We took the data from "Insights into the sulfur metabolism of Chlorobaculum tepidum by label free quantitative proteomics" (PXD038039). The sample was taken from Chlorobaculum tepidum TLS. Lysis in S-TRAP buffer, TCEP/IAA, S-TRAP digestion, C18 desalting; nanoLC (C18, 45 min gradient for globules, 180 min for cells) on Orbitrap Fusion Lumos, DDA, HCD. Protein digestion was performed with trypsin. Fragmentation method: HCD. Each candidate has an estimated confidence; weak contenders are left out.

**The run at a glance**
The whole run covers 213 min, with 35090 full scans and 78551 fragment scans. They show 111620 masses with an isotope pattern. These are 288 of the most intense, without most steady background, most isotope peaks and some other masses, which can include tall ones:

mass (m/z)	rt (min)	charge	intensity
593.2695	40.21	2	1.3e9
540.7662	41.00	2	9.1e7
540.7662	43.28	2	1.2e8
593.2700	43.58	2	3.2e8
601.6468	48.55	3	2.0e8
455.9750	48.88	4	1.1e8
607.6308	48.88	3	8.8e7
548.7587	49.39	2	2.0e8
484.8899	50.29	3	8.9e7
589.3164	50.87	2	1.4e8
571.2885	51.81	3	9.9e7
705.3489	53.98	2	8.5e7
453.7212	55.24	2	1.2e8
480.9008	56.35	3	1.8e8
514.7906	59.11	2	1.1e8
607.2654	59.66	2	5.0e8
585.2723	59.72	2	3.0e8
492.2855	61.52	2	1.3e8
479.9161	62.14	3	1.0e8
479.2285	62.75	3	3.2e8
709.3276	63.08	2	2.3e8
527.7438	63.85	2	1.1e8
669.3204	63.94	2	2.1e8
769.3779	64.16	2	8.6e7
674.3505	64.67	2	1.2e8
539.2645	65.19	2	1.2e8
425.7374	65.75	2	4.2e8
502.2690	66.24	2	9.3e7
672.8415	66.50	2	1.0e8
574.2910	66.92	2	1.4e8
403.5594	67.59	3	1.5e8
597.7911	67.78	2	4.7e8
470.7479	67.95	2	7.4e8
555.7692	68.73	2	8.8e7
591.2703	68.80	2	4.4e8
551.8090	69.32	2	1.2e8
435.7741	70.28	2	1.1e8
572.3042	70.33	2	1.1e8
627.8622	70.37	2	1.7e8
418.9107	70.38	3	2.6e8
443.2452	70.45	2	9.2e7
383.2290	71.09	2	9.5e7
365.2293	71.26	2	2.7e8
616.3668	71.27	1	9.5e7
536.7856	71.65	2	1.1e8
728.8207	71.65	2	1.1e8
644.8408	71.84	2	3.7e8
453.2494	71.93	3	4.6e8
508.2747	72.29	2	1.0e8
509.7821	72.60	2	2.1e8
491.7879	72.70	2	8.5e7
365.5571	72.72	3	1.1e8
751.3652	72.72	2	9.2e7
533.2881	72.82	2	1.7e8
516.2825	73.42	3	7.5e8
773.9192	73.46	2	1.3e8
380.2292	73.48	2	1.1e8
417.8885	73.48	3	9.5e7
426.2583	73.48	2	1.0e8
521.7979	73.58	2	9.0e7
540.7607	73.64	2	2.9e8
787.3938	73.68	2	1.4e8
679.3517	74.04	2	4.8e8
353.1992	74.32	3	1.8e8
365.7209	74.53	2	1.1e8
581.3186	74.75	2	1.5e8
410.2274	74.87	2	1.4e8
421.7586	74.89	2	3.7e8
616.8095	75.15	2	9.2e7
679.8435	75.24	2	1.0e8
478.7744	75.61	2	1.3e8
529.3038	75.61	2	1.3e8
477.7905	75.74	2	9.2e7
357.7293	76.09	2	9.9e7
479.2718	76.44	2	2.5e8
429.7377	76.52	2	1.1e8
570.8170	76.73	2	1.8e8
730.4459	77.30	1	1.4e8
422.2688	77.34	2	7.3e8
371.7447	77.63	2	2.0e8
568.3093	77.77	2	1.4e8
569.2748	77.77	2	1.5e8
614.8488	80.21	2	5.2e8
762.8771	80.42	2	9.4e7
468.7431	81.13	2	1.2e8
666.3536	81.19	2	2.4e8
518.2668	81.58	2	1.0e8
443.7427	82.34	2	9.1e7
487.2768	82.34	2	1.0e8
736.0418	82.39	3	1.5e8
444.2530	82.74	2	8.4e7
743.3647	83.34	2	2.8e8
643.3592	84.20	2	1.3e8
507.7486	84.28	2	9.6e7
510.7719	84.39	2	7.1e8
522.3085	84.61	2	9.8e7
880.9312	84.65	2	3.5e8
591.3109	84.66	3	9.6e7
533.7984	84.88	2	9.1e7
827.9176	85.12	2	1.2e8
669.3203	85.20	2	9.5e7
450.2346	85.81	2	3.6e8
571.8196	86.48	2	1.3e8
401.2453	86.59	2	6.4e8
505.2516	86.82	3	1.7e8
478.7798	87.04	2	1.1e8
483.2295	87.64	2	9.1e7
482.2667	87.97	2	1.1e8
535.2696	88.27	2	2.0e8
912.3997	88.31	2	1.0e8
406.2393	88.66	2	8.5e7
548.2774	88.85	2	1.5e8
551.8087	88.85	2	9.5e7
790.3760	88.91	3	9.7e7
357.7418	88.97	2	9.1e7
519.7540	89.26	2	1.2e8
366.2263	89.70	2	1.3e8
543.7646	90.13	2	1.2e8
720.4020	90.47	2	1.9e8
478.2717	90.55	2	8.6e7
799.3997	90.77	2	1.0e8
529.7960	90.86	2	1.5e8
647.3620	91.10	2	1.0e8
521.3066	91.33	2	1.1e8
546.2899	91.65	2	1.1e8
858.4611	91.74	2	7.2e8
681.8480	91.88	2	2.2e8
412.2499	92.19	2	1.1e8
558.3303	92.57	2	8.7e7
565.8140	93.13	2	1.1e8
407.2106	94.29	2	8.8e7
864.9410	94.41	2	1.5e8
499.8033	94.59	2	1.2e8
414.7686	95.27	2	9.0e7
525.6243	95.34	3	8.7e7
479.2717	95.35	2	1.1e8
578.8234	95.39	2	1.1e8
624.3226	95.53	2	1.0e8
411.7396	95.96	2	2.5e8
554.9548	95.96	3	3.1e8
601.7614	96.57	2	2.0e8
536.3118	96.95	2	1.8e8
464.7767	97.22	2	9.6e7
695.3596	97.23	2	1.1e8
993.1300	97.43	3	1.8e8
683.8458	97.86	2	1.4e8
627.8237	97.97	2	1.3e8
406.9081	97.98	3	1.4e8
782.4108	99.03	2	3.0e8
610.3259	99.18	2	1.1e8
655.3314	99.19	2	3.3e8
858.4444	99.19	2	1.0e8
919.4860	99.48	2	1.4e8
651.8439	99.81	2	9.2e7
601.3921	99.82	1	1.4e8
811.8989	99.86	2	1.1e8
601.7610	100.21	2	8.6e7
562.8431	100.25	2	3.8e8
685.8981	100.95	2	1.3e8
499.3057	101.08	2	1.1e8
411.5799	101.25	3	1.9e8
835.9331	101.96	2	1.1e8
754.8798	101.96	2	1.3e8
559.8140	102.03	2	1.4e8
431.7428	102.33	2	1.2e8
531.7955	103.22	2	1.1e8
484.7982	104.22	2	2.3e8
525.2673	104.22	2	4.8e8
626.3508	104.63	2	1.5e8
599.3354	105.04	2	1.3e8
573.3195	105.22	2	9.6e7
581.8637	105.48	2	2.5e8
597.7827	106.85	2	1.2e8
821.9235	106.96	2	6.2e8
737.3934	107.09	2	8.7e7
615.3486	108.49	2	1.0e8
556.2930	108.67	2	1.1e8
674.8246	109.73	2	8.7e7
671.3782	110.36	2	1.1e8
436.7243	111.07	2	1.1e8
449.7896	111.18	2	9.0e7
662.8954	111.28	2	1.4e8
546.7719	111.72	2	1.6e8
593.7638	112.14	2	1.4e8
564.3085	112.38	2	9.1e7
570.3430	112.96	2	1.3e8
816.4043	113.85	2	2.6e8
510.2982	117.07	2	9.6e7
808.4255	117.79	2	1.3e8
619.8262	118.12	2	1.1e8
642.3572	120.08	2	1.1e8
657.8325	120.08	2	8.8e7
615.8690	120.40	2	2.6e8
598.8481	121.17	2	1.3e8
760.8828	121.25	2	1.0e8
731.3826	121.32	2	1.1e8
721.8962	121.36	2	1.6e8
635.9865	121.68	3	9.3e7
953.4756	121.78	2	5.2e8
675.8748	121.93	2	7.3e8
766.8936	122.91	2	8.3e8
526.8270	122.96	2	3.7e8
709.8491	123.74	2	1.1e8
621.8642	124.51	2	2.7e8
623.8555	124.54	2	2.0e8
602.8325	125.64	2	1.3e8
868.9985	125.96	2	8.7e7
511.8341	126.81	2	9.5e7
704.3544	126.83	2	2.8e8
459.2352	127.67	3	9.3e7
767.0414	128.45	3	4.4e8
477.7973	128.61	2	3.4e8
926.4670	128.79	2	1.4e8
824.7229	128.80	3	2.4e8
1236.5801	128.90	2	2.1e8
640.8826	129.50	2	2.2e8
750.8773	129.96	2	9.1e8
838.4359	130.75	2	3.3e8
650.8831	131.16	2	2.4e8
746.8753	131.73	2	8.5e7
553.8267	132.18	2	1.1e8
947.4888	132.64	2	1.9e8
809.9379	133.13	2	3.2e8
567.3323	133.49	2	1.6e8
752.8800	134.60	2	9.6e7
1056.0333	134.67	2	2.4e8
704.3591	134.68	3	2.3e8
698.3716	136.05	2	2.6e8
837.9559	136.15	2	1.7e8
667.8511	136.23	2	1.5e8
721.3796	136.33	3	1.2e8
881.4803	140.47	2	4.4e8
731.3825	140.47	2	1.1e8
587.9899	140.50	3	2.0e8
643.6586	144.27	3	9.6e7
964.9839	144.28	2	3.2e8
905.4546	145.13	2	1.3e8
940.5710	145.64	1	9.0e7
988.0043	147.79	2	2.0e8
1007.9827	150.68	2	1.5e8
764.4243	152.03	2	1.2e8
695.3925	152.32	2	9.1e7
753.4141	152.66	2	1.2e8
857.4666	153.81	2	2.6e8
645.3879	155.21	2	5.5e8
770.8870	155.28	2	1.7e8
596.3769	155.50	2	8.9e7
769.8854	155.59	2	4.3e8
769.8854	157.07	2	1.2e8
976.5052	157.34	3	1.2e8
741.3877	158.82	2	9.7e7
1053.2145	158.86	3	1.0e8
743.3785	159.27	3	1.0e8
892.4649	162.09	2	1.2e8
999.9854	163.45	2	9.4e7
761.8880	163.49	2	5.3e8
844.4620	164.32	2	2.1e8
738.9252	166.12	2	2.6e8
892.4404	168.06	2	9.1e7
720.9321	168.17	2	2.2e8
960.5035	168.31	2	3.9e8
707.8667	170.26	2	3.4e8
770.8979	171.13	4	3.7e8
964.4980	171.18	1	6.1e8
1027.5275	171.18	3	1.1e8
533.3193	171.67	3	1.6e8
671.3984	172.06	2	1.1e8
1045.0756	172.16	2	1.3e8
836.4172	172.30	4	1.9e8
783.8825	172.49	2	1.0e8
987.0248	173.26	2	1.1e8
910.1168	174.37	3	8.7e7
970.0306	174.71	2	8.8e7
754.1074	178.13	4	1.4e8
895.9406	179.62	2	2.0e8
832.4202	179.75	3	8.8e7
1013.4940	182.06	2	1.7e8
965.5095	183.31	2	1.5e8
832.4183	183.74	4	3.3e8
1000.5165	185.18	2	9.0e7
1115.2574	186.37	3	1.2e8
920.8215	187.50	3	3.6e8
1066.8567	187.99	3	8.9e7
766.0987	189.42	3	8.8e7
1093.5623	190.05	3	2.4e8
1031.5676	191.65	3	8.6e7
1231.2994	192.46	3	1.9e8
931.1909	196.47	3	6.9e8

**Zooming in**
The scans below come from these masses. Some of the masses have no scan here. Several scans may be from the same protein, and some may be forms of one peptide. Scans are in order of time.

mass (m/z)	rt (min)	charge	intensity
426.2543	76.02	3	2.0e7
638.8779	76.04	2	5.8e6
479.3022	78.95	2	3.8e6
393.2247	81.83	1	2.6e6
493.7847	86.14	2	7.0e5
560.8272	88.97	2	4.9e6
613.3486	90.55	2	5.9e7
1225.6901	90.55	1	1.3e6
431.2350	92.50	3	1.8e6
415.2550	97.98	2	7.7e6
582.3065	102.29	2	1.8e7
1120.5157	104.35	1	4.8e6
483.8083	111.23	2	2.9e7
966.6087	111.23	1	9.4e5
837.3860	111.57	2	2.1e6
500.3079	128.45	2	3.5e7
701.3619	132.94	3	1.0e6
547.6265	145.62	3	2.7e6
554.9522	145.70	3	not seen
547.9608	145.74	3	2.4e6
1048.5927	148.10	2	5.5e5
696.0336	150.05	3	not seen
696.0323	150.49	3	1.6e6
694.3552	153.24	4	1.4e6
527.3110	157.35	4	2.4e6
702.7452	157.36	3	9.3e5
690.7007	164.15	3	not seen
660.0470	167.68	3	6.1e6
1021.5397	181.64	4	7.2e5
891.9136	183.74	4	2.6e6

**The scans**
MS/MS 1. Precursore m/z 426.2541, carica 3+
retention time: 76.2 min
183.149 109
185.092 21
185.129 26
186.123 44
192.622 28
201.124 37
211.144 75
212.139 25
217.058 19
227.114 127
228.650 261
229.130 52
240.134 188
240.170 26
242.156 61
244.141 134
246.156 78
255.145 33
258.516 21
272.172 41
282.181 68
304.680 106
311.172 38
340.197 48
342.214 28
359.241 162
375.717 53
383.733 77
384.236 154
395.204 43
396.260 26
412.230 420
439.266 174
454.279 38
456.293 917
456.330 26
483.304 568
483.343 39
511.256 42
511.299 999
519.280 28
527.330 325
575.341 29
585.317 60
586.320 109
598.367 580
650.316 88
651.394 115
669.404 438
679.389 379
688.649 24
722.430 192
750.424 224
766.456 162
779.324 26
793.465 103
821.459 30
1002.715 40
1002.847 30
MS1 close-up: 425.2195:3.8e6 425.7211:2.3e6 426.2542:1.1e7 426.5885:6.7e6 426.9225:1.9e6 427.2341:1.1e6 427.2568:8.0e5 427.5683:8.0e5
Best candidate: SRPAVPAAAPLAR - firm, 99%
Ions assigned:
- 246.16: y(2)
- 359.24: y(3)
- 456.29: y(4)
- 228.65: y(4) 2+
- 527.33: y(5)
- 598.37: y(6)
- 669.40: y(7)
- 766.46: y(8)
- 383.73: y(8) 2+
- 244.14: b(2)
- 412.23: b(4)
- 511.30: b(5)
- 304.68: b(6) 2+
- 679.39: b(7)
- 340.20: b(7) 2+
- 750.42: b(8)
- 375.72: b(8) 2+
- 821.46: b(9)
- 229.13: y(2)-NH3
- 342.21: y(3)-NH3
- 439.27: y(4)-NH3
- 227.11: b(2)-NH3
- 395.20: b(4)-NH3
- 384.24: a(4)
- 483.30: a(5)
- 651.39: a(7)
- 722.43: a(8)
- 793.47: a(9)
- 183.15: PL-CO internal
- 185.13: LA internal
- 211.14: PL internal
- 240.13: PAA internal
- 282.18: APL internal
- 311.17: PAAA internal

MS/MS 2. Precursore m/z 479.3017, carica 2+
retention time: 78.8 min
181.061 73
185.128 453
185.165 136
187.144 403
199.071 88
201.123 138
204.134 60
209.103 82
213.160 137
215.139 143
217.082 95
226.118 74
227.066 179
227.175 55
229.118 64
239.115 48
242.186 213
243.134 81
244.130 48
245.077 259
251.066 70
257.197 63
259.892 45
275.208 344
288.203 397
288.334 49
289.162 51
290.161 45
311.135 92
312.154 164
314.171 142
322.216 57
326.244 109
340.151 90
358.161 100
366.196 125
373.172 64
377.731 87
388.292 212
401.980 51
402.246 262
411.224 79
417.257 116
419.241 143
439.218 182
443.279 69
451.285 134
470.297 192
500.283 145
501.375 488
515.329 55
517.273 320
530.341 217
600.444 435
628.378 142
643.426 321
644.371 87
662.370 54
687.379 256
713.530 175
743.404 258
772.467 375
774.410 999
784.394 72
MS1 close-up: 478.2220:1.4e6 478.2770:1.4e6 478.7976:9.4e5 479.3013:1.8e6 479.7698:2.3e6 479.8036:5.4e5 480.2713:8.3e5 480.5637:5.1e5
Best candidate: EDIVLLKK - firm, 99%
Ions assigned:
- 275.21: y(2)
- 388.29: y(3)
- 501.38: y(4)
- 600.44: y(5)
- 713.53: y(6)
- 245.08: b(2)
- 358.16: b(3)
- 257.20: y(2)-H2O
- 227.07: b(2)-H2O
- 340.15: b(3)-H2O
- 439.22: b(4)-H2O
- 217.08: a(2)
- 470.30: parent-H2O 2+
- 326.24: IVL internal
Looks chimeric with: ALELLNRK, 2+, precursor 478.80. Ions: b(2) 185.13, b(3) 314.17, y(3) 417.26, y(4) 530.34, y(5) 643.43, y(6) 772.47

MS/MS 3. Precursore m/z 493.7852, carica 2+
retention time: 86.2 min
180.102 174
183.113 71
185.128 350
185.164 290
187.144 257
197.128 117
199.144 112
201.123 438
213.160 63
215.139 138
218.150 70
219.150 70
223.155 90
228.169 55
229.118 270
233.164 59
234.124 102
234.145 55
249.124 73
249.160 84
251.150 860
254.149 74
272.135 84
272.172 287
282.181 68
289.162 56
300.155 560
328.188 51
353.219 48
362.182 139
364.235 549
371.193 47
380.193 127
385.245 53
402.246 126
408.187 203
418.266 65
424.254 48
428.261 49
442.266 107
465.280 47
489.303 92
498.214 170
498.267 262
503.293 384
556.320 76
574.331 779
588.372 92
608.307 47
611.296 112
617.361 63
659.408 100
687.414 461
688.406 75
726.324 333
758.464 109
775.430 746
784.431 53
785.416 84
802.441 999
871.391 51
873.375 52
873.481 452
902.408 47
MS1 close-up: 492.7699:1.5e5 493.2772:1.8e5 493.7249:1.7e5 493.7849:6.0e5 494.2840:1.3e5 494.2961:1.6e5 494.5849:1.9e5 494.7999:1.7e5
Best candidate: LADLATLNR - firm, 99%
Ions assigned:
- 289.16: y(2)
- 402.25: y(3)
- 503.29: y(4)
- 574.33: y(5)
- 687.41: y(6)
- 802.44: y(7)
- 873.48: y(8)
- 185.13: b(2)
- 300.16: b(3)
- 272.14: y(2)-NH3
- 556.32: y(5)-H2O
- 784.43: y(7)-H2O
- 785.42: y(7)-NH3
- 371.19: ADLA internal

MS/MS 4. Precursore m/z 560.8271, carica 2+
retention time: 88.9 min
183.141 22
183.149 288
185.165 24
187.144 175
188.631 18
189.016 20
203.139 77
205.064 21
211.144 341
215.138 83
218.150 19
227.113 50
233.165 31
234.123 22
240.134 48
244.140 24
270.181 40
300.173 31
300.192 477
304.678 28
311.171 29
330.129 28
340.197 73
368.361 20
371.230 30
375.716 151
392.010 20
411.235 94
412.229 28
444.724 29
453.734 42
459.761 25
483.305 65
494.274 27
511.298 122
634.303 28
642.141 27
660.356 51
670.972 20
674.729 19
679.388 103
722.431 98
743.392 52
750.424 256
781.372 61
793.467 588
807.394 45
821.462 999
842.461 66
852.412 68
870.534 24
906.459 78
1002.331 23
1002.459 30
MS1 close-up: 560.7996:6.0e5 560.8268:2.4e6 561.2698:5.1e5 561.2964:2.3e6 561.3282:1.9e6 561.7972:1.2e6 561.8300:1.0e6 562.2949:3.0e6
Against scan 1, the neutral mass is about 156.10 Da lighter. Recurring here: scan 1's b(4), b(5), b(6) 2+, b(7), b(7) 2+, b(8), b(8) 2+ and b(9). Moved by the same mass: that scan's y(3) to 203.14 (y(2) here), y(4) to 300.19 (y(3) here), y(5) to 371.23 (y(4) here).
Best candidate: SRPAVPAAAPLA - firm, 99%
Ions assigned:
- 203.14: y(2)
- 300.19: y(3)
- 371.23: y(4)
- 244.14: b(2)
- 412.23: b(4)
- 511.30: b(5)
- 304.68: b(6) 2+
- 679.39: b(7)
- 340.20: b(7) 2+
- 750.42: b(8)
- 375.72: b(8) 2+
- 821.46: b(9)
- 411.24: b(9) 2+
- 459.76: b(10) 2+
- 227.11: b(2)-NH3
- 494.27: b(5)-NH3
- 483.31: a(5)
- 722.43: a(8)
- 793.47: a(9)
- 183.15: PL-CO internal
- 211.14: PL internal
- 240.13: PAA internal
- 311.17: PAAA internal

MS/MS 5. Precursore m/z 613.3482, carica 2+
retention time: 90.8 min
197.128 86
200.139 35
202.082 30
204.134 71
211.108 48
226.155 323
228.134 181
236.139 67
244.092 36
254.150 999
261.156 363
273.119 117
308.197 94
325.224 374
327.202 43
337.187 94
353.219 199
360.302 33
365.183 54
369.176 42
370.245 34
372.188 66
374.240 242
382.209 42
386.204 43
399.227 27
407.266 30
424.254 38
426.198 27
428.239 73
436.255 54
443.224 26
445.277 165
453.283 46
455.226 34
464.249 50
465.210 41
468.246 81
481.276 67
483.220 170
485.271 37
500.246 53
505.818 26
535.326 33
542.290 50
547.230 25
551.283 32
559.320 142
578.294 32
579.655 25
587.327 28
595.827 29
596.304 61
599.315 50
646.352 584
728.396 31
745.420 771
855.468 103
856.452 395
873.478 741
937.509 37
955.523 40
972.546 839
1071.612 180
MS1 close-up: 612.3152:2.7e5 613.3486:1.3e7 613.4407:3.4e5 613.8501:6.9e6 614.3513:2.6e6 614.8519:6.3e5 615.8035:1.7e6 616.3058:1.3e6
Best candidate: GPVVQVSNALGGK - firm, 99%
Ions assigned:
- 204.13: y(2)
- 261.16: y(3)
- 374.24: y(4)
- 445.28: y(5)
- 559.32: y(6)
- 646.35: y(7)
- 745.42: y(8)
- 873.48: y(9)
- 972.55: y(10)
- 1071.61: y(11)
- 254.15: b(3)
- 353.22: b(4)
- 481.28: b(5)
- 542.29: y(6)-NH3
- 728.40: y(8)-NH3
- 855.47: y(9)-H2O
- 856.45: y(9)-NH3
- 428.24: y(9)-H2O 2+
- 955.52: y(10)-NH3
- 236.14: b(3)-H2O
- 464.25: b(5)-NH3
- 226.16: a(3)
- 325.22: a(4)
- 453.28: a(5)
- 197.13: PV internal
- 200.14: VQ-CO internal
- 202.08: SN internal
- 228.13: VQ internal
- 273.12: SNA internal
- 327.20: VVQ internal
- 372.19: VSNA internal
- 386.20: SNAL internal
- 424.25: PVVQ internal

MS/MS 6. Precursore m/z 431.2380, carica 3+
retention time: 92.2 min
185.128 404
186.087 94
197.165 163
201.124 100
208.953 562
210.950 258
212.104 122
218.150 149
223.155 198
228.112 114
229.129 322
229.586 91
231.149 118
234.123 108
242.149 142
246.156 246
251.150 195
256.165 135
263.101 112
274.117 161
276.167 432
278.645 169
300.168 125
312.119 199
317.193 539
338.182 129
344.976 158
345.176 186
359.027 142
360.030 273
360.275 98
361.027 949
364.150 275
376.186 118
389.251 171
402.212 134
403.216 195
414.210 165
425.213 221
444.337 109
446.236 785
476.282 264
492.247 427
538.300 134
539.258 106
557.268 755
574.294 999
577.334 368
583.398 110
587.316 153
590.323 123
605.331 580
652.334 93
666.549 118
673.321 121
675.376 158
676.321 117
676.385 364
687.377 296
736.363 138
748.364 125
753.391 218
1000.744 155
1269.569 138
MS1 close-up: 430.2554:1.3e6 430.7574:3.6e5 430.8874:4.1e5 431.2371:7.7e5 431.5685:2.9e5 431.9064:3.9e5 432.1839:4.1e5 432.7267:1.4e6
Best candidate: KTDFILQEAAR - firm, 99%
Ions assigned:
- 246.16: y(2)
- 317.19: y(3)
- 446.24: y(4)
- 574.29: y(5)
- 687.38: y(6)
- 345.18: b(3)
- 492.25: b(4)
- 605.33: b(5)
- 229.13: y(2)-NH3
- 300.17: y(3)-NH3
- 557.27: y(5)-NH3
- 278.65: y(5)-H2O 2+
- 587.32: b(5)-H2O
- 577.33: a(5)
- 364.15: TDF internal
- 376.19: DFI internal
Looks chimeric with: SSLHIYNSLTR, 3+, precursor 430.90. Ions: y(2) 276.17, y(3) 389.25, b(4) 425.21, y(4) 476.28, b(5) 538.30, y(5) 590.32, y(6) 753.39

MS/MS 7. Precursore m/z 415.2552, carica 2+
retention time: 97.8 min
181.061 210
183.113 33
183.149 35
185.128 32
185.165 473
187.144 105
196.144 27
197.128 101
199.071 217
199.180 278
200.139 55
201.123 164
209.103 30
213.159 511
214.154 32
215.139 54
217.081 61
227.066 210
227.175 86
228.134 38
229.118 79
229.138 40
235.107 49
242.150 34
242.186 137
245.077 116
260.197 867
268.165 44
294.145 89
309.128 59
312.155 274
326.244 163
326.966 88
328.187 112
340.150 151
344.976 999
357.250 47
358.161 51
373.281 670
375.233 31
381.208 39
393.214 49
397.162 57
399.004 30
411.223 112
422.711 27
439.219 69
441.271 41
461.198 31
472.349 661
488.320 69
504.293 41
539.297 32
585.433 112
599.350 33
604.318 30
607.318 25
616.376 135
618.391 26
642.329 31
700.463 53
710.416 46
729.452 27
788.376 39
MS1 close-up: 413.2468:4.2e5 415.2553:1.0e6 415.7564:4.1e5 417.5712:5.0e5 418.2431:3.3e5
Relative to scan 2, this peptide measures about 128.09 Da lighter. Shared peaks include that scan's b(2) and b(3). Shifted by that mass: scan 2's y(3) to 260.20 (y(2) here), y(4) to 373.28 (y(3) here), y(5) to 472.35 (y(4) here), y(6) to 585.43 (y(5) here).
Best candidate: EDIVLLK - firm, 99%
Ions assigned:
- 260.20: y(2)
- 373.28: y(3)
- 472.35: y(4)
- 585.43: y(5)
- 700.46: y(6)
- 245.08: b(2)
- 358.16: b(3)
- 242.19: y(2)-H2O
- 227.07: b(2)-H2O
- 340.15: b(3)-H2O
- 439.22: b(4)-H2O
- 217.08: a(2)
- 326.24: IVL internal
- 328.19: DIV internal
- 441.27: DIVL internal

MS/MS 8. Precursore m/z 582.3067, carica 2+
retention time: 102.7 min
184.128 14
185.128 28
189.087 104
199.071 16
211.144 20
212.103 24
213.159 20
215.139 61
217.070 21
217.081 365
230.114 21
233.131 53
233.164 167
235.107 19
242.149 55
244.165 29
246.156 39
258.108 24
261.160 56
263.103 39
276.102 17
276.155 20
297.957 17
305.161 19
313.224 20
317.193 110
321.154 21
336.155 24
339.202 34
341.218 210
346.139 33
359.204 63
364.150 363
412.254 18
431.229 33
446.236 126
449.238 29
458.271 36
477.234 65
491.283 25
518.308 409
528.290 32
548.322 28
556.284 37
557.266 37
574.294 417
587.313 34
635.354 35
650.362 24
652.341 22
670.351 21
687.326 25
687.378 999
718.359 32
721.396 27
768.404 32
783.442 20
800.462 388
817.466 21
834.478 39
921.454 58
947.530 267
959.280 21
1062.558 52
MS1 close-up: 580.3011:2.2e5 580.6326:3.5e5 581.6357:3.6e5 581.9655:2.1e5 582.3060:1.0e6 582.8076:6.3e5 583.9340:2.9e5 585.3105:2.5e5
Relative to scan 6, the neutral mass is about 128.09 Da lighter. Recurring here: scan 6's y(2), y(3), y(4), y(5) and y(6). Moved by the same mass: that scan's b(3) to 217.08 (b(2) here), b(4) to 364.15 (b(3) here), b(5) to 477.23 (b(4) here).
Best candidate: TDFILQEAAR - firm, 99%
Ions assigned:
- 246.16: y(2)
- 317.19: y(3)
- 446.24: y(4)
- 574.29: y(5)
- 687.38: y(6)
- 800.46: y(7)
- 947.53: y(8)
- 1062.56: y(9)
- 217.08: b(2)
- 364.15: b(3)
- 477.23: b(4)
- 556.28: y(5)-H2O
- 557.27: y(5)-NH3
- 670.35: y(6)-NH3
- 783.44: y(7)-NH3
- 199.07: b(2)-H2O
- 346.14: b(3)-H2O
- 189.09: a(2)
- 336.16: a(3)
- 449.24: a(4)
- 230.11: QE-CO internal
- 233.16: FI-CO internal
- 235.11: DF-CO internal
- 242.15: LQ internal
- 258.11: QE internal
- 261.16: FI internal
- 263.10: DF internal

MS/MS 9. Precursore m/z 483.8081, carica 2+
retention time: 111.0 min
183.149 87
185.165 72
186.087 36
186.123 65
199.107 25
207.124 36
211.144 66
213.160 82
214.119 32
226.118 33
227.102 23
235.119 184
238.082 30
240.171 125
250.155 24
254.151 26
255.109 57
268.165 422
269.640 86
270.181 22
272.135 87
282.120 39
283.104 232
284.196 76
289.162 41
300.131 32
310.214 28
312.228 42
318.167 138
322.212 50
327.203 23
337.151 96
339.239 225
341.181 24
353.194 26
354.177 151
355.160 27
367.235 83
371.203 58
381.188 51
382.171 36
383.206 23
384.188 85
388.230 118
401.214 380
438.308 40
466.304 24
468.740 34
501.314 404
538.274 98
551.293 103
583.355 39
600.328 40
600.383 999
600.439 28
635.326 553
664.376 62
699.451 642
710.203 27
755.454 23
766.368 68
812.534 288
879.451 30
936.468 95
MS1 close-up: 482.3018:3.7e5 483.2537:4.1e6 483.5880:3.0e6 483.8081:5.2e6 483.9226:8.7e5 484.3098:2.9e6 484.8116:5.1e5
Best candidate: GPLVVLVNR - firm, 99%
Ions assigned:
- 289.16: y(2)
- 388.23: y(3)
- 501.31: y(4)
- 600.38: y(5)
- 699.45: y(6)
- 812.53: y(7)
- 268.17: b(3)
- 367.24: b(4)
- 466.30: b(5)
- 272.14: y(2)-NH3
- 371.20: y(3)-NH3
- 583.36: y(5)-NH3
- 250.16: b(3)-H2O
- 240.17: a(3)
- 339.24: a(4)
- 438.31: a(5)
- 183.15: PL-CO internal
- 185.17: LV-CO internal
- 186.12: VN-CO internal
- 211.14: PL internal
- 213.16: LV internal
- 214.12: VN internal
- 310.21: PLV internal
- 312.23: LVV internal
- 327.20: LVN internal
Looks chimeric with: QGNVLGLMPHPER, 3+, precursor 483.25. Ions: b(2) 186.09, b(3) 300.13, y(3) 401.21, y(4) 538.27, y(5) 635.33, y(6) 766.37, y(7) 879.45, y(8) 936.47

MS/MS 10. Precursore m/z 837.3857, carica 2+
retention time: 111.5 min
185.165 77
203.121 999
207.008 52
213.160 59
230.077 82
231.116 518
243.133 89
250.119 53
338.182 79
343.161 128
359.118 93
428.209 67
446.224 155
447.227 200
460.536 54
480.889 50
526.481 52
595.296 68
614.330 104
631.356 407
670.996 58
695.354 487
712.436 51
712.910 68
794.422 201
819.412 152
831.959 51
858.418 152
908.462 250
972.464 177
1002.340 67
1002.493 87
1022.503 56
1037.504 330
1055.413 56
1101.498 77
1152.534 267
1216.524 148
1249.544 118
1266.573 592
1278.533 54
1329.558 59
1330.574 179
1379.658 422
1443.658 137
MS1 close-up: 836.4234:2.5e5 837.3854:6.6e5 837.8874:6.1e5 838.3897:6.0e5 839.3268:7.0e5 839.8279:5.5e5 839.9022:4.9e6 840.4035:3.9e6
Best candidate: MVLNDENYPM[Oxidation]LYR - firm, 99%
Ions assigned:
- 338.18: y(2)
- 695.35: y(5)
- 858.42: y(6)
- 972.46: y(7)
- 1101.50: y(8)
- 1216.52: y(9)
- 1330.57: y(10)
- 1443.66: y(11)
- 231.12: b(2)
- 631.36: y(5)-CH4SO
- 794.42: y(6)-CH4SO
- 908.46: y(7)-CH4SO
- 1037.50: y(8)-CH4SO
- 1152.53: y(9)-CH4SO
- 1266.57: y(10)-CH4SO
- 1379.66: y(11)-CH4SO
- 203.12: a(2)
- 343.16: LND internal
- 359.12: NDE internal

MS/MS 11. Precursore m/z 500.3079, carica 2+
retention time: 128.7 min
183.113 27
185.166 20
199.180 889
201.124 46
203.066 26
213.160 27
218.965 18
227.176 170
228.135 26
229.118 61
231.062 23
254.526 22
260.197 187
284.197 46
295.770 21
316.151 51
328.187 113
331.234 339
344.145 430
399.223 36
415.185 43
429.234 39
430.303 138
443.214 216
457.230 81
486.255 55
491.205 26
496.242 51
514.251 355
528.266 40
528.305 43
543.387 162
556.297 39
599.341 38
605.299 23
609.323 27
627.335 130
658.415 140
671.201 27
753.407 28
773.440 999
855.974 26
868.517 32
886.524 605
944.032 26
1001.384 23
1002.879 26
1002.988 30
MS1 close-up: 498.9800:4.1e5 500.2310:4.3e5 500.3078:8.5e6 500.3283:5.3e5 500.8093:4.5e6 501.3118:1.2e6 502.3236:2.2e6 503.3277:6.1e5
Best candidate: ILDDLVALK - firm, 99%
Ions assigned:
- 260.20: y(2)
- 331.23: y(3)
- 430.30: y(4)
- 543.39: y(5)
- 658.42: y(6)
- 773.44: y(7)
- 886.52: y(8)
- 227.18: b(2)
- 457.23: b(4)
- 868.52: y(8)-H2O
- 199.18: a(2)
- 429.23: a(4)
- 185.17: LV-CO internal
- 201.12: LD-CO internal
- 203.07: DD-CO internal
- 213.16: LV internal
- 229.12: LD internal
- 231.06: DD internal
- 284.20: LVA internal
- 328.19: DLV internal
- 344.15: LDD internal
- 399.22: DLVA internal
- 443.21: DDLV internal

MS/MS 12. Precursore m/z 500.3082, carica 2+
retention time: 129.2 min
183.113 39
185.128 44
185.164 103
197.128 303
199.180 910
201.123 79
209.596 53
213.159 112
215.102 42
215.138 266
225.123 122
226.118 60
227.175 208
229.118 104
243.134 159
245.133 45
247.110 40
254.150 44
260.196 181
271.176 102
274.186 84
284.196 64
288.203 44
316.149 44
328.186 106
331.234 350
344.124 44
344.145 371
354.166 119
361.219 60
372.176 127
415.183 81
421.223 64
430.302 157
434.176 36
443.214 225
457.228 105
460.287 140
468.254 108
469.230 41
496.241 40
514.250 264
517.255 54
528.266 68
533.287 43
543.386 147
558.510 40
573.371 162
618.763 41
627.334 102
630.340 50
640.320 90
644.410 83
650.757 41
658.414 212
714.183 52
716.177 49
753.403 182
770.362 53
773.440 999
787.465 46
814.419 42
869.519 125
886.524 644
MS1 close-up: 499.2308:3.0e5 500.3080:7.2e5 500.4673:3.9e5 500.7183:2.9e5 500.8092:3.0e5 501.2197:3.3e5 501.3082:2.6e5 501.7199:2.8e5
Same precursor as scan 11. Shared peaks include scan 11's b(4), y(2), y(3), y(4), y(5), y(6), y(7) and y(8).
Best candidate: ILDDLVALK - firm, 99%
Ions assigned:
- 260.20: y(2)
- 331.23: y(3)
- 430.30: y(4)
- 543.39: y(5)
- 658.41: y(6)
- 773.44: y(7)
- 886.52: y(8)
- 227.18: b(2)
- 457.23: b(4)
- 199.18: a(2)
- 185.13: AL internal
- 185.16: LV-CO internal
- 201.12: LD-CO internal
- 213.16: LV internal
- 229.12: LD internal
- 284.20: LVA internal
- 328.19: DLV internal
- 344.15: LDD internal
- 443.21: DDLV internal

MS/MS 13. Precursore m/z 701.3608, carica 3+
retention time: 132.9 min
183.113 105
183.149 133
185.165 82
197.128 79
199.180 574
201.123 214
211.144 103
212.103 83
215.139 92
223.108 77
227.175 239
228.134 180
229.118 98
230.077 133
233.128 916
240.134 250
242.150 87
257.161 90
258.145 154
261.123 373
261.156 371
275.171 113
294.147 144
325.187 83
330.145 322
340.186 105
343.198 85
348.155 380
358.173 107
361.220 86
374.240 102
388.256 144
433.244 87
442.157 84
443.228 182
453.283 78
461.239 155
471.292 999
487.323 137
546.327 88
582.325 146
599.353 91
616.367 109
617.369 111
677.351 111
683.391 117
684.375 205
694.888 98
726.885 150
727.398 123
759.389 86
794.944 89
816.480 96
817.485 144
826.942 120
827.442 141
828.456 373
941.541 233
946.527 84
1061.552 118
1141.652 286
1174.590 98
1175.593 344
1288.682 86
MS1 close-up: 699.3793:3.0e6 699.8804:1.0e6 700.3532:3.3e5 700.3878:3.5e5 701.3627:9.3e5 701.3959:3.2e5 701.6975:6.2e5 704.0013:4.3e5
Best candidate: GTVQSIVTIQRPFSM[Oxidation]FM[Oxidation]K - tentative, 60%
Ions assigned:
- 294.15: y(2)
- 258.15: b(3)
- 240.13: b(3)-H2O

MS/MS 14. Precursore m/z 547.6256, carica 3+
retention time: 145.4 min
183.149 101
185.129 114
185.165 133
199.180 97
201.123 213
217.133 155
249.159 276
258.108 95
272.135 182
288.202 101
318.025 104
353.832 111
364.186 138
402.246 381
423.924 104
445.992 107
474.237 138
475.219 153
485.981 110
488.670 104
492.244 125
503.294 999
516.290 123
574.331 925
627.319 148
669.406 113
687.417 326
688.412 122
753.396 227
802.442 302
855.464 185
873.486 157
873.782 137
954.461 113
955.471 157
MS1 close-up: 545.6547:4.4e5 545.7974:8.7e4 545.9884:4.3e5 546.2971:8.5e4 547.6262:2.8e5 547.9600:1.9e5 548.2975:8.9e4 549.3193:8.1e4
Compared with scan 3, the neutral mass is about 654.30 Da heavier. The peaks in common include that scan's y(3), y(4), y(5), y(6), y(7) and y(8). Shifted by that mass: that scan's b(3) to 954.46 (b(8) here).
Best candidate: LYQSYLADLATLNR - firm, 99%
Ions assigned:
- 402.25: y(3)
- 503.29: y(4)
- 574.33: y(5)
- 687.42: y(6)
- 802.44: y(7)
- 873.49: y(8)
- 492.24: b(4)
- 954.46: b(8)
- 272.14: y(2)-NH3
- 669.41: y(6)-H2O
- 855.46: y(8)-H2O
- 474.24: b(4)-H2O
- 475.22: b(4)-NH3
- 249.16: a(2)
- 185.13: LA internal
- 364.19: SYL internal

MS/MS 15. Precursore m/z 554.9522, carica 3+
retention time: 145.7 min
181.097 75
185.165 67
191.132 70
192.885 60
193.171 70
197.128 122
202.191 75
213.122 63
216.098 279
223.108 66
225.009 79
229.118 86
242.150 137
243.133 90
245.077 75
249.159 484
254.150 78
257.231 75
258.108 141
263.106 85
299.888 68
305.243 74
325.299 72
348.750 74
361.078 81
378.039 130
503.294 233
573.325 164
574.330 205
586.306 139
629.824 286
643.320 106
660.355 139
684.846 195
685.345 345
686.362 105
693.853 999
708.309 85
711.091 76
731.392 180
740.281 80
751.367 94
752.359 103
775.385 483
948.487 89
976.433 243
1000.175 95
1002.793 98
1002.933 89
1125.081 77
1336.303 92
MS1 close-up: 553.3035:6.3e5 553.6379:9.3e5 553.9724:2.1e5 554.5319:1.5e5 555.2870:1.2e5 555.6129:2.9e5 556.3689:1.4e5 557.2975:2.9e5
Compared with scan 14, this peptide measures about 21.98 Da heavier. Shared peaks include scan 14's y(4) and y(5). Moved by the same mass: scan 14's b(8) to 976.43.
Best candidate: LYQSYLADLATLNR, carrying a sodium ion in place of a proton (+21.982 Da) at an undetermined site - good, 90%
Ions assigned:
- 503.29: y(4)
- 574.33: y(5)
- 586.31: y(10) 2+
- 629.82: y(11) 2+
- 693.85: y(12) 2+
- 775.39: y(13) 2+
- 976.43: b(8)
- 684.85: y(12)-H2O 2+
- 685.35: y(12)-NH3 2+
- 751.37: b(6)-NH3
- 249.16: a(2)
- 216.10: QS internal

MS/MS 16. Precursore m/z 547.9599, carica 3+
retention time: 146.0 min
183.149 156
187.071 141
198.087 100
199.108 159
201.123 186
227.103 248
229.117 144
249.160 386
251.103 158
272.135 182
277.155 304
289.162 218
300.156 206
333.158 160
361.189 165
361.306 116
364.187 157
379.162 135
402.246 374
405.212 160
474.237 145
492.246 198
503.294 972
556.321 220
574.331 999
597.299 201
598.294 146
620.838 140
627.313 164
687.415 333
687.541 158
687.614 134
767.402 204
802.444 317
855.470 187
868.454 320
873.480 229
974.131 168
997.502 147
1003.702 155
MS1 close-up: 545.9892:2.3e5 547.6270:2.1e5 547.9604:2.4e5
Best candidate: LYQSYLADLATLNR at M+1 - firm, 99%
Ions assigned:
- 289.16: y(2)
- 402.25: y(3)
- 503.29: y(4)
- 574.33: y(5)
- 687.42: y(6)
- 802.44: y(7)
- 873.48: y(8)
- 277.16: b(2)
- 405.21: b(3)
- 492.25: b(4)
- 272.14: y(2)-NH3
- 556.32: y(5)-H2O
- 855.47: y(8)-H2O
- 474.24: b(4)-H2O
- 249.16: a(2)
- 187.07: AD internal
- 201.12: DL-CO internal
- 229.12: DL internal
- 251.10: SY internal
- 300.16: LAD internal
- 364.19: SYL internal
- 379.16: YQS internal

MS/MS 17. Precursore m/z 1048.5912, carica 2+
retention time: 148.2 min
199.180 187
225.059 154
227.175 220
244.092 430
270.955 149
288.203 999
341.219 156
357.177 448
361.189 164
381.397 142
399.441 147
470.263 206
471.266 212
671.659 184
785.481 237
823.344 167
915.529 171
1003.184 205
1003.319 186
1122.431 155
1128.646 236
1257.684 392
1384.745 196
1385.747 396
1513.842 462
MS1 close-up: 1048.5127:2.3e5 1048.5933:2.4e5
Best candidate: IINELKQENVEGIIVDLR at M+1 - fair, 75%; alternatively IINELKQEN[Deamidated]VEGIIVDLR - speculative, 15%
Ions assigned (top candidate):
- 288.20: y(2)
- 785.48: y(7)
- 1384.75: y(12)
- 227.18: b(2)
- 341.22: b(3)
- 470.26: b(4)
- 199.18: a(2)
- 357.18: INE internal
- 1385.75: y(12) isotope

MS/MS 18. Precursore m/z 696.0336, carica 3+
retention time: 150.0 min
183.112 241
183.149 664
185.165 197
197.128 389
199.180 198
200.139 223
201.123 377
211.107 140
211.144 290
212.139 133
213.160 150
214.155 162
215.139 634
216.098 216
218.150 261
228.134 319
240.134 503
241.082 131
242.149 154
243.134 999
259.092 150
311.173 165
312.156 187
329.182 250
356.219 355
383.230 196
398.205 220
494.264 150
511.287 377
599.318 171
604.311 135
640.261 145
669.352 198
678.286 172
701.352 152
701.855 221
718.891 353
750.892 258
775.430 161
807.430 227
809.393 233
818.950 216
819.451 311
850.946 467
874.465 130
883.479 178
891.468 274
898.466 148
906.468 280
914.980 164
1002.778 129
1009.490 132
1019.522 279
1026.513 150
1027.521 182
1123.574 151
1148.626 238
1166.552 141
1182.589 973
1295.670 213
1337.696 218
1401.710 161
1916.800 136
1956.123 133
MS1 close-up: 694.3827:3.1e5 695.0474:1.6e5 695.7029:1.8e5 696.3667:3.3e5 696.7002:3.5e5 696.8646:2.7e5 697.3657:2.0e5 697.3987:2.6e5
Best candidate: GTVQSIVTIQRPFSM[Oxidation]FMK - tentative, 50%; alternatively GTVQSIVTIQRPFSMFM[Oxidation]K - tentative, 40%
Ions assigned (top candidate):
- 1401.71: y(11)
- 701.35: y(11) 2+
- 750.89: y(12) 2+
- 807.43: y(13) 2+
- 850.95: y(14) 2+
- 914.98: y(15) 2+
- 1123.57: y(9)-CH4SO
- 669.35: y(11)-CH4SO 2+
- 718.89: y(12)-CH4SO 2+
- 775.43: y(13)-CH4SO 2+
- 818.95: y(14)-CH4SO 2+
- 906.47: y(15)-NH3 2+
- 240.13: b(3)-H2O
- 701.86: y(11) 2+ isotope
- 819.45: y(14)-CH4SO 2+ isotope

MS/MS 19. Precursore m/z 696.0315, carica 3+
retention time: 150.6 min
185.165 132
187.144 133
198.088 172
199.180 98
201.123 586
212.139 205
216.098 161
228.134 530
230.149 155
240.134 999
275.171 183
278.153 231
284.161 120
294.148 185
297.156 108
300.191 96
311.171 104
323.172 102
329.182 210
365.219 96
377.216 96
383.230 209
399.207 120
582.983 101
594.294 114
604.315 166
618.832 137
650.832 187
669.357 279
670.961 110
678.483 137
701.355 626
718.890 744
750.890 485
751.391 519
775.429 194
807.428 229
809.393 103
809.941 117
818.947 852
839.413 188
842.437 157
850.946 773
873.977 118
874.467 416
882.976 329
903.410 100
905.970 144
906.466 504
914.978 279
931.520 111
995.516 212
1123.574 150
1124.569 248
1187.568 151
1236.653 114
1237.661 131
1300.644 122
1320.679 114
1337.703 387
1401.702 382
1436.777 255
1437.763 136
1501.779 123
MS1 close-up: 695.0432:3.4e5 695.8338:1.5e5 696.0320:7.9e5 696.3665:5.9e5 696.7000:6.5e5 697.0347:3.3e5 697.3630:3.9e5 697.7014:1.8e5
Best candidate: GTVQSIVTIQRPFSM[Oxidation]FMK - tentative, 55%; alternatively GTVQSIVTIQRPFSMFM[Oxidation]K - tentative, 45%
Ions assigned (top candidate):
- 278.15: y(2)
- 903.41: y(7)
- 1187.57: y(9)
- 594.29: y(9) 2+
- 1300.64: y(10)
- 650.83: y(10) 2+
- 1401.70: y(11)
- 701.36: y(11) 2+
- 750.89: y(12) 2+
- 807.43: y(13) 2+
- 850.95: y(14) 2+
- 914.98: y(15) 2+
- 839.41: y(7)-CH4SO
- 995.52: y(8)-CH4SO
- 1123.57: y(9)-CH4SO
- 1236.65: y(10)-CH4SO
- 618.83: y(10)-CH4SO 2+
- 1337.70: y(11)-CH4SO
- 669.36: y(11)-CH4SO 2+
- 1436.78: y(12)-CH4SO
- 718.89: y(12)-CH4SO 2+
- 775.43: y(13)-CH4SO 2+
- 818.95: y(14)-CH4SO 2+
- 842.44: y(14)-NH3 2+
- 882.98: y(15)-CH4SO 2+
- 905.97: y(15)-H2O 2+
- 906.47: y(15)-NH3 2+
- 240.13: b(3)-H2O
- 230.15: a(3)
- 300.19: SIV internal
- 311.17: TVQ-H2O internal
- 329.18: TVQ internal
- 751.39: y(12) 2+ isotope
- 1237.66: y(10)-CH4SO isotope

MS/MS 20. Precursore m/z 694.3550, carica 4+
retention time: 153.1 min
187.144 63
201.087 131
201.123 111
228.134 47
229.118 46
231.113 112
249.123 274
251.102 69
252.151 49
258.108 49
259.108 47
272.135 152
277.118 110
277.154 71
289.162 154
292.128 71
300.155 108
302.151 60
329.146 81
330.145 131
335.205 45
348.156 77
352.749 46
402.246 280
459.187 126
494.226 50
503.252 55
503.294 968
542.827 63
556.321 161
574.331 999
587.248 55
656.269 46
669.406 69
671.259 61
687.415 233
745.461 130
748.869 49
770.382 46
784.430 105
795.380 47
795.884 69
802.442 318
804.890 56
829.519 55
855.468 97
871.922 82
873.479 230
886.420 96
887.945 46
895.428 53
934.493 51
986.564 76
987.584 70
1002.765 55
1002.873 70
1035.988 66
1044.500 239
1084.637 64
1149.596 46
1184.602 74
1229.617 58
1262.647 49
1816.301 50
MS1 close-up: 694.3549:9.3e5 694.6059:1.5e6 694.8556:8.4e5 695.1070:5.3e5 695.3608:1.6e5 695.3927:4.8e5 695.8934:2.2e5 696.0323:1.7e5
Relative to scan 14, the neutral mass is about 1133.54 Da heavier. Shared peaks include scan 14's y(3), y(4), y(5), y(6), y(7) and y(8).
Best candidate: EFAEQSAKDKLYQSYLADLATLNR - good, 90%
Ions assigned:
- 289.16: y(2)
- 402.25: y(3)
- 503.29: y(4)
- 252.15: y(4) 2+
- 574.33: y(5)
- 687.42: y(6)
- 802.44: y(7)
- 873.48: y(8)
- 986.56: y(9)
- 277.12: b(2)
- 348.16: b(3)
- 1044.50: b(18) 2+
- 272.14: y(2)-NH3
- 556.32: y(5)-H2O
- 669.41: y(6)-H2O
- 335.21: y(6)-H2O 2+
- 784.43: y(7)-H2O
- 855.47: y(8)-H2O
- 259.11: b(2)-H2O
- 330.15: b(3)-H2O
- 459.19: b(4)-H2O
- 587.25: b(5)-H2O
- 1229.62: b(11)-H2O
- 886.42: b(15)-NH3 2+
- 1035.99: b(18)-NH3 2+
- 249.12: a(2)
- 201.09: AE internal
- 201.12: DL-CO internal
- 228.13: LN internal
- 229.12: DL internal
- 251.10: SY internal
- 258.11: EQ internal
- 277.15: LY internal
- 292.13: YQ internal
- 300.16: LAD internal
- 329.15: AEQ internal

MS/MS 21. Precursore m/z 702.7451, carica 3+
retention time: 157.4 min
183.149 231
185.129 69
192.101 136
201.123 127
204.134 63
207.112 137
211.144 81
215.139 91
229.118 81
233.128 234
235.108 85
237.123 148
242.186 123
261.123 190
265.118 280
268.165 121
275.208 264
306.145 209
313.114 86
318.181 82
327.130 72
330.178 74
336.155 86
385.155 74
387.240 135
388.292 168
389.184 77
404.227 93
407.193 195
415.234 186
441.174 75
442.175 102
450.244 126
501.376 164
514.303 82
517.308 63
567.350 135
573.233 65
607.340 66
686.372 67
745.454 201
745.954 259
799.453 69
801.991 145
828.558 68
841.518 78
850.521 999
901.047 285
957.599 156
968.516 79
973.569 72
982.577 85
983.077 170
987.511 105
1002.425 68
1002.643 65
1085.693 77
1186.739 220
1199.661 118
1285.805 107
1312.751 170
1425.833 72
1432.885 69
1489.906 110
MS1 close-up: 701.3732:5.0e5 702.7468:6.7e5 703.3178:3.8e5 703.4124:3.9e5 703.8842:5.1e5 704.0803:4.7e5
Relative to scan 2, the neutral mass is about 1148.62 Da heavier. Recurring here: scan 2's y(2), y(3) and y(4).
Best candidate: AAYTPLGFVTKEDIVLLKK - firm, 99%
Ions assigned:
- 275.21: y(2)
- 388.29: y(3)
- 501.38: y(4)
- 828.56: y(7)
- 957.60: y(8)
- 1085.69: y(9)
- 1186.74: y(10)
- 1285.81: y(11)
- 1432.89: y(12)
- 1489.91: y(13)
- 745.45: y(13) 2+
- 801.99: y(14) 2+
- 850.52: y(15) 2+
- 901.05: y(16) 2+
- 982.58: y(17) 2+
- 306.15: b(3)
- 407.19: b(4)
- 841.52: y(15)-H2O 2+
- 973.57: y(17)-H2O 2+
- 389.18: b(4)-H2O
- 183.15: PL-CO internal
- 201.12: VT internal
- 207.11: AY-CO internal
- 211.14: PL internal
- 229.12: DI internal
- 235.11: AY internal
- 237.12: YT-CO internal
- 242.19: LK internal
- 265.12: YT internal
- 268.17: PLG internal
- 318.18: LGF internal
- 336.16: AYT internal
- 415.23: PLGF internal
- 514.30: PLGFV internal
- 745.95: y(13) 2+ isotope
- 983.08: y(17) 2+ isotope

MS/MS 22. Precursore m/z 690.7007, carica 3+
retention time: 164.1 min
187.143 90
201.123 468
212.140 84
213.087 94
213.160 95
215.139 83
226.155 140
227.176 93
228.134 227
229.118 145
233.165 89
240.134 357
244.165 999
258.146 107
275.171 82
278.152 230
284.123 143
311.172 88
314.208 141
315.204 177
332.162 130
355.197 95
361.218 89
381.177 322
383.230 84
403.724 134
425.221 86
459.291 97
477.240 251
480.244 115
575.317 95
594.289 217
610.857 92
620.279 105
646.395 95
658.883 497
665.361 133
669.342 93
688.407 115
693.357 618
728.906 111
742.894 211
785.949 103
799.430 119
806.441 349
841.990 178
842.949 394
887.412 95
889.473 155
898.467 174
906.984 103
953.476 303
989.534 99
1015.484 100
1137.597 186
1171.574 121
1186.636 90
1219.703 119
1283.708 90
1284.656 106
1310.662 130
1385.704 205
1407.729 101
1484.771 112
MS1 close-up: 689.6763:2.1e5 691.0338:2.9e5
Best candidate: GTVQSIVTIQRPFSMFMK - firm, 99%
Ions assigned:
- 278.15: y(2)
- 425.22: y(3)
- 887.41: y(7)
- 1171.57: y(9)
- 1284.66: y(10)
- 1385.70: y(11)
- 693.36: y(11) 2+
- 1484.77: y(12)
- 742.89: y(12) 2+
- 799.43: y(13) 2+
- 842.95: y(14) 2+
- 906.98: y(15) 2+
- 258.15: b(3)
- 898.47: y(15)-NH3 2+
- 240.13: b(3)-H2O
- 314.21: IVT internal
- 332.16: PFS internal

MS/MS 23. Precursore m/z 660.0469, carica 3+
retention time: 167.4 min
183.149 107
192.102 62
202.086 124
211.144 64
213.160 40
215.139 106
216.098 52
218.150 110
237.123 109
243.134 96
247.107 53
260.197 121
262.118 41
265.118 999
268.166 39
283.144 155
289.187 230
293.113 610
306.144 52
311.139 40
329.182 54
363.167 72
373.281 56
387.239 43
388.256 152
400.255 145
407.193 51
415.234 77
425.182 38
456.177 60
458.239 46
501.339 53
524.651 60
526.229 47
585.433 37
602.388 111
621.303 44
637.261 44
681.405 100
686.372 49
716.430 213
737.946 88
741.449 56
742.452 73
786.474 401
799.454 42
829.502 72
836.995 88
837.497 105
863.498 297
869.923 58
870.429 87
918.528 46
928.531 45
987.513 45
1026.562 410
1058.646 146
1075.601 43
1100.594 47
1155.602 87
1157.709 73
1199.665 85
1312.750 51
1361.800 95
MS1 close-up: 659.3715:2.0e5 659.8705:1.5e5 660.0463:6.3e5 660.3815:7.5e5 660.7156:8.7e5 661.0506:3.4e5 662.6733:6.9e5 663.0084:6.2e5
Against scan 21, the neutral mass is about 128.09 Da lighter. Recurring here: scan 21's b(3) and b(4). Shifted by that mass: that scan's y(3) to 260.20 (y(2) here), y(4) to 373.28 (y(3) here), y(8) to 829.50 (y(7) here), y(10) to 1058.65 (y(9) here), y(11) to 1157.71 (y(10) here).
Best candidate: AAYTPLGFVTKEDIVLLK - firm, 99%
Ions assigned:
- 260.20: y(2)
- 373.28: y(3)
- 585.43: y(5)
- 829.50: y(7)
- 1058.65: y(9)
- 1157.71: y(10)
- 1361.80: y(12)
- 681.41: y(12) 2+
- 737.95: y(13) 2+
- 786.47: y(14) 2+
- 837.00: y(15) 2+
- 918.53: y(16) 2+
- 306.14: b(3)
- 407.19: b(4)
- 837.50: y(15) 2+ isotope

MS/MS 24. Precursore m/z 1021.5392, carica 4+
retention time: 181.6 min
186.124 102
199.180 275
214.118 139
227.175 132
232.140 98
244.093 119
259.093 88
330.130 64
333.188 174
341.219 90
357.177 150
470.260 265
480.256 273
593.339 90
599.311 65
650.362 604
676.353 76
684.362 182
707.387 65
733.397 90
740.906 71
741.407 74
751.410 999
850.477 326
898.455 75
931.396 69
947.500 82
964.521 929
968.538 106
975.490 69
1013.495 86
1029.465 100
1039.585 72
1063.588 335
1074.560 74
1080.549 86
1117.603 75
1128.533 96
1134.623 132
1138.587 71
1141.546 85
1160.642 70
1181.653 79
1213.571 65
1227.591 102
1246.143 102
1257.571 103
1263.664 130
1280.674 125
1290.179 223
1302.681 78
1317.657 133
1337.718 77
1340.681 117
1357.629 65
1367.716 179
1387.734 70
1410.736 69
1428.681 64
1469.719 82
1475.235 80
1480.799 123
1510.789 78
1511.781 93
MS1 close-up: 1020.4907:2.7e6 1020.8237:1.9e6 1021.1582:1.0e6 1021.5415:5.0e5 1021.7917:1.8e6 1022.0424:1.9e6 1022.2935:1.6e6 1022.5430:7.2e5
Best candidate: IINELKQENVEGIIVDLRENGGGSLEEAVNVTGLFTGR - firm, 99%
Ions assigned:
- 232.14: y(2)
- 333.19: y(3)
- 480.26: y(4)
- 593.34: y(5)
- 650.36: y(6)
- 751.41: y(7)
- 850.48: y(8)
- 964.52: y(9)
- 1063.59: y(10)
- 1134.62: y(11)
- 1263.66: y(12)
- 1138.59: y(22) 2+
- 227.18: b(2)
- 341.22: b(3)
- 470.26: b(4)
- 968.54: b(8)
- 1181.65: b(10)
- 1367.72: b(12)
- 684.36: b(12) 2+
- 1480.80: b(13)
- 740.91: b(13) 2+
- 1410.74: b(26) 2+
- 1510.79: b(28) 2+
- 733.40: y(7)-H2O
- 947.50: y(9)-NH3
- 1117.60: y(11)-NH3
- 1280.67: b(24)-H2O 2+
- 199.18: a(2)
- 186.12: NV-CO internal
- 214.12: NV internal
- 244.09: NE internal
- 259.09: EE internal
- 330.13: EEA internal
- 357.18: INE internal
- 741.41: b(13) 2+ isotope

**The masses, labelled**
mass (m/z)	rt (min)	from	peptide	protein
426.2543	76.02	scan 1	SRPAVPAAAPLAR	prc
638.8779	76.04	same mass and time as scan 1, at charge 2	SRPAVPAAAPLAR	prc
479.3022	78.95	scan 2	EDIVLLKK	prc
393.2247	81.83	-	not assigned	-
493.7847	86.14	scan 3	LADLATLNR	prc
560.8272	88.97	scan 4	SRPAVPAAAPLA	prc
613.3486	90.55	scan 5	GPVVQVSNALGGK	prc
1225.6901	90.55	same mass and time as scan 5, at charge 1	GPVVQVSNALGGK	prc
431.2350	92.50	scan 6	KTDFILQEAAR	prc
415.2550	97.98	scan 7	EDIVLLK	prc
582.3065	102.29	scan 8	TDFILQEAAR	prc
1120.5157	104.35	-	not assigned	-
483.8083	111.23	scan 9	GPLVVLVNR	prc
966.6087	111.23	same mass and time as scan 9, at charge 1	GPLVVLVNR	prc
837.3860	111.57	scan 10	MVLNDENYPM[Oxidation]LYR	prc
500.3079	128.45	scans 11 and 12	ILDDLVALK	prc
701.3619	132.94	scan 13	GTVQSIVTIQRPFSM[Oxidation]FM[Oxidation]K (uncertain)	prc, if the peptide is right
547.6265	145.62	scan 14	LYQSYLADLATLNR	prc
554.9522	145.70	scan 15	LYQSYLADLATLNR plus a sodium ion in place of a proton (+21.982 Da), site not determined	prc
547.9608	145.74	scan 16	LYQSYLADLATLNR at M+1	prc
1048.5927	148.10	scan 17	IINELKQENVEGIIVDLR at M+1 (uncertain)	prc
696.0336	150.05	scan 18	GTVQSIVTIQRPFSM[Oxidation]FMK (site uncertain)	prc
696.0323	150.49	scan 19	GTVQSIVTIQRPFSM[Oxidation]FMK (site uncertain)	prc
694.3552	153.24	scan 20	EFAEQSAKDKLYQSYLADLATLNR	prc
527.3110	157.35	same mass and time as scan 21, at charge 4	AAYTPLGFVTKEDIVLLKK	prc
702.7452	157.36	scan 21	AAYTPLGFVTKEDIVLLKK	prc
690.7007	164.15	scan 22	GTVQSIVTIQRPFSMFMK	prc
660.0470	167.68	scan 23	AAYTPLGFVTKEDIVLLK	prc
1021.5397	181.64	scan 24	IINELKQENVEGIIVDLRENGGGSLEEAVNVTGLFTGR	prc
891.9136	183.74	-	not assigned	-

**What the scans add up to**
- Scans 1, 2, 3, 4, 5, 6, 7, 8, 9, 10, 11, 12, 14, 15, 16, 17, 18, 19, 20, 21, 22, 23 and 24: 18 peptides of Carboxyl-terminal protease (prc, Q8KDJ6). These scans cover residues 373-445, 475-492, 551-593 and 633-665 of its 675 residues. Scan 13 may belong here too.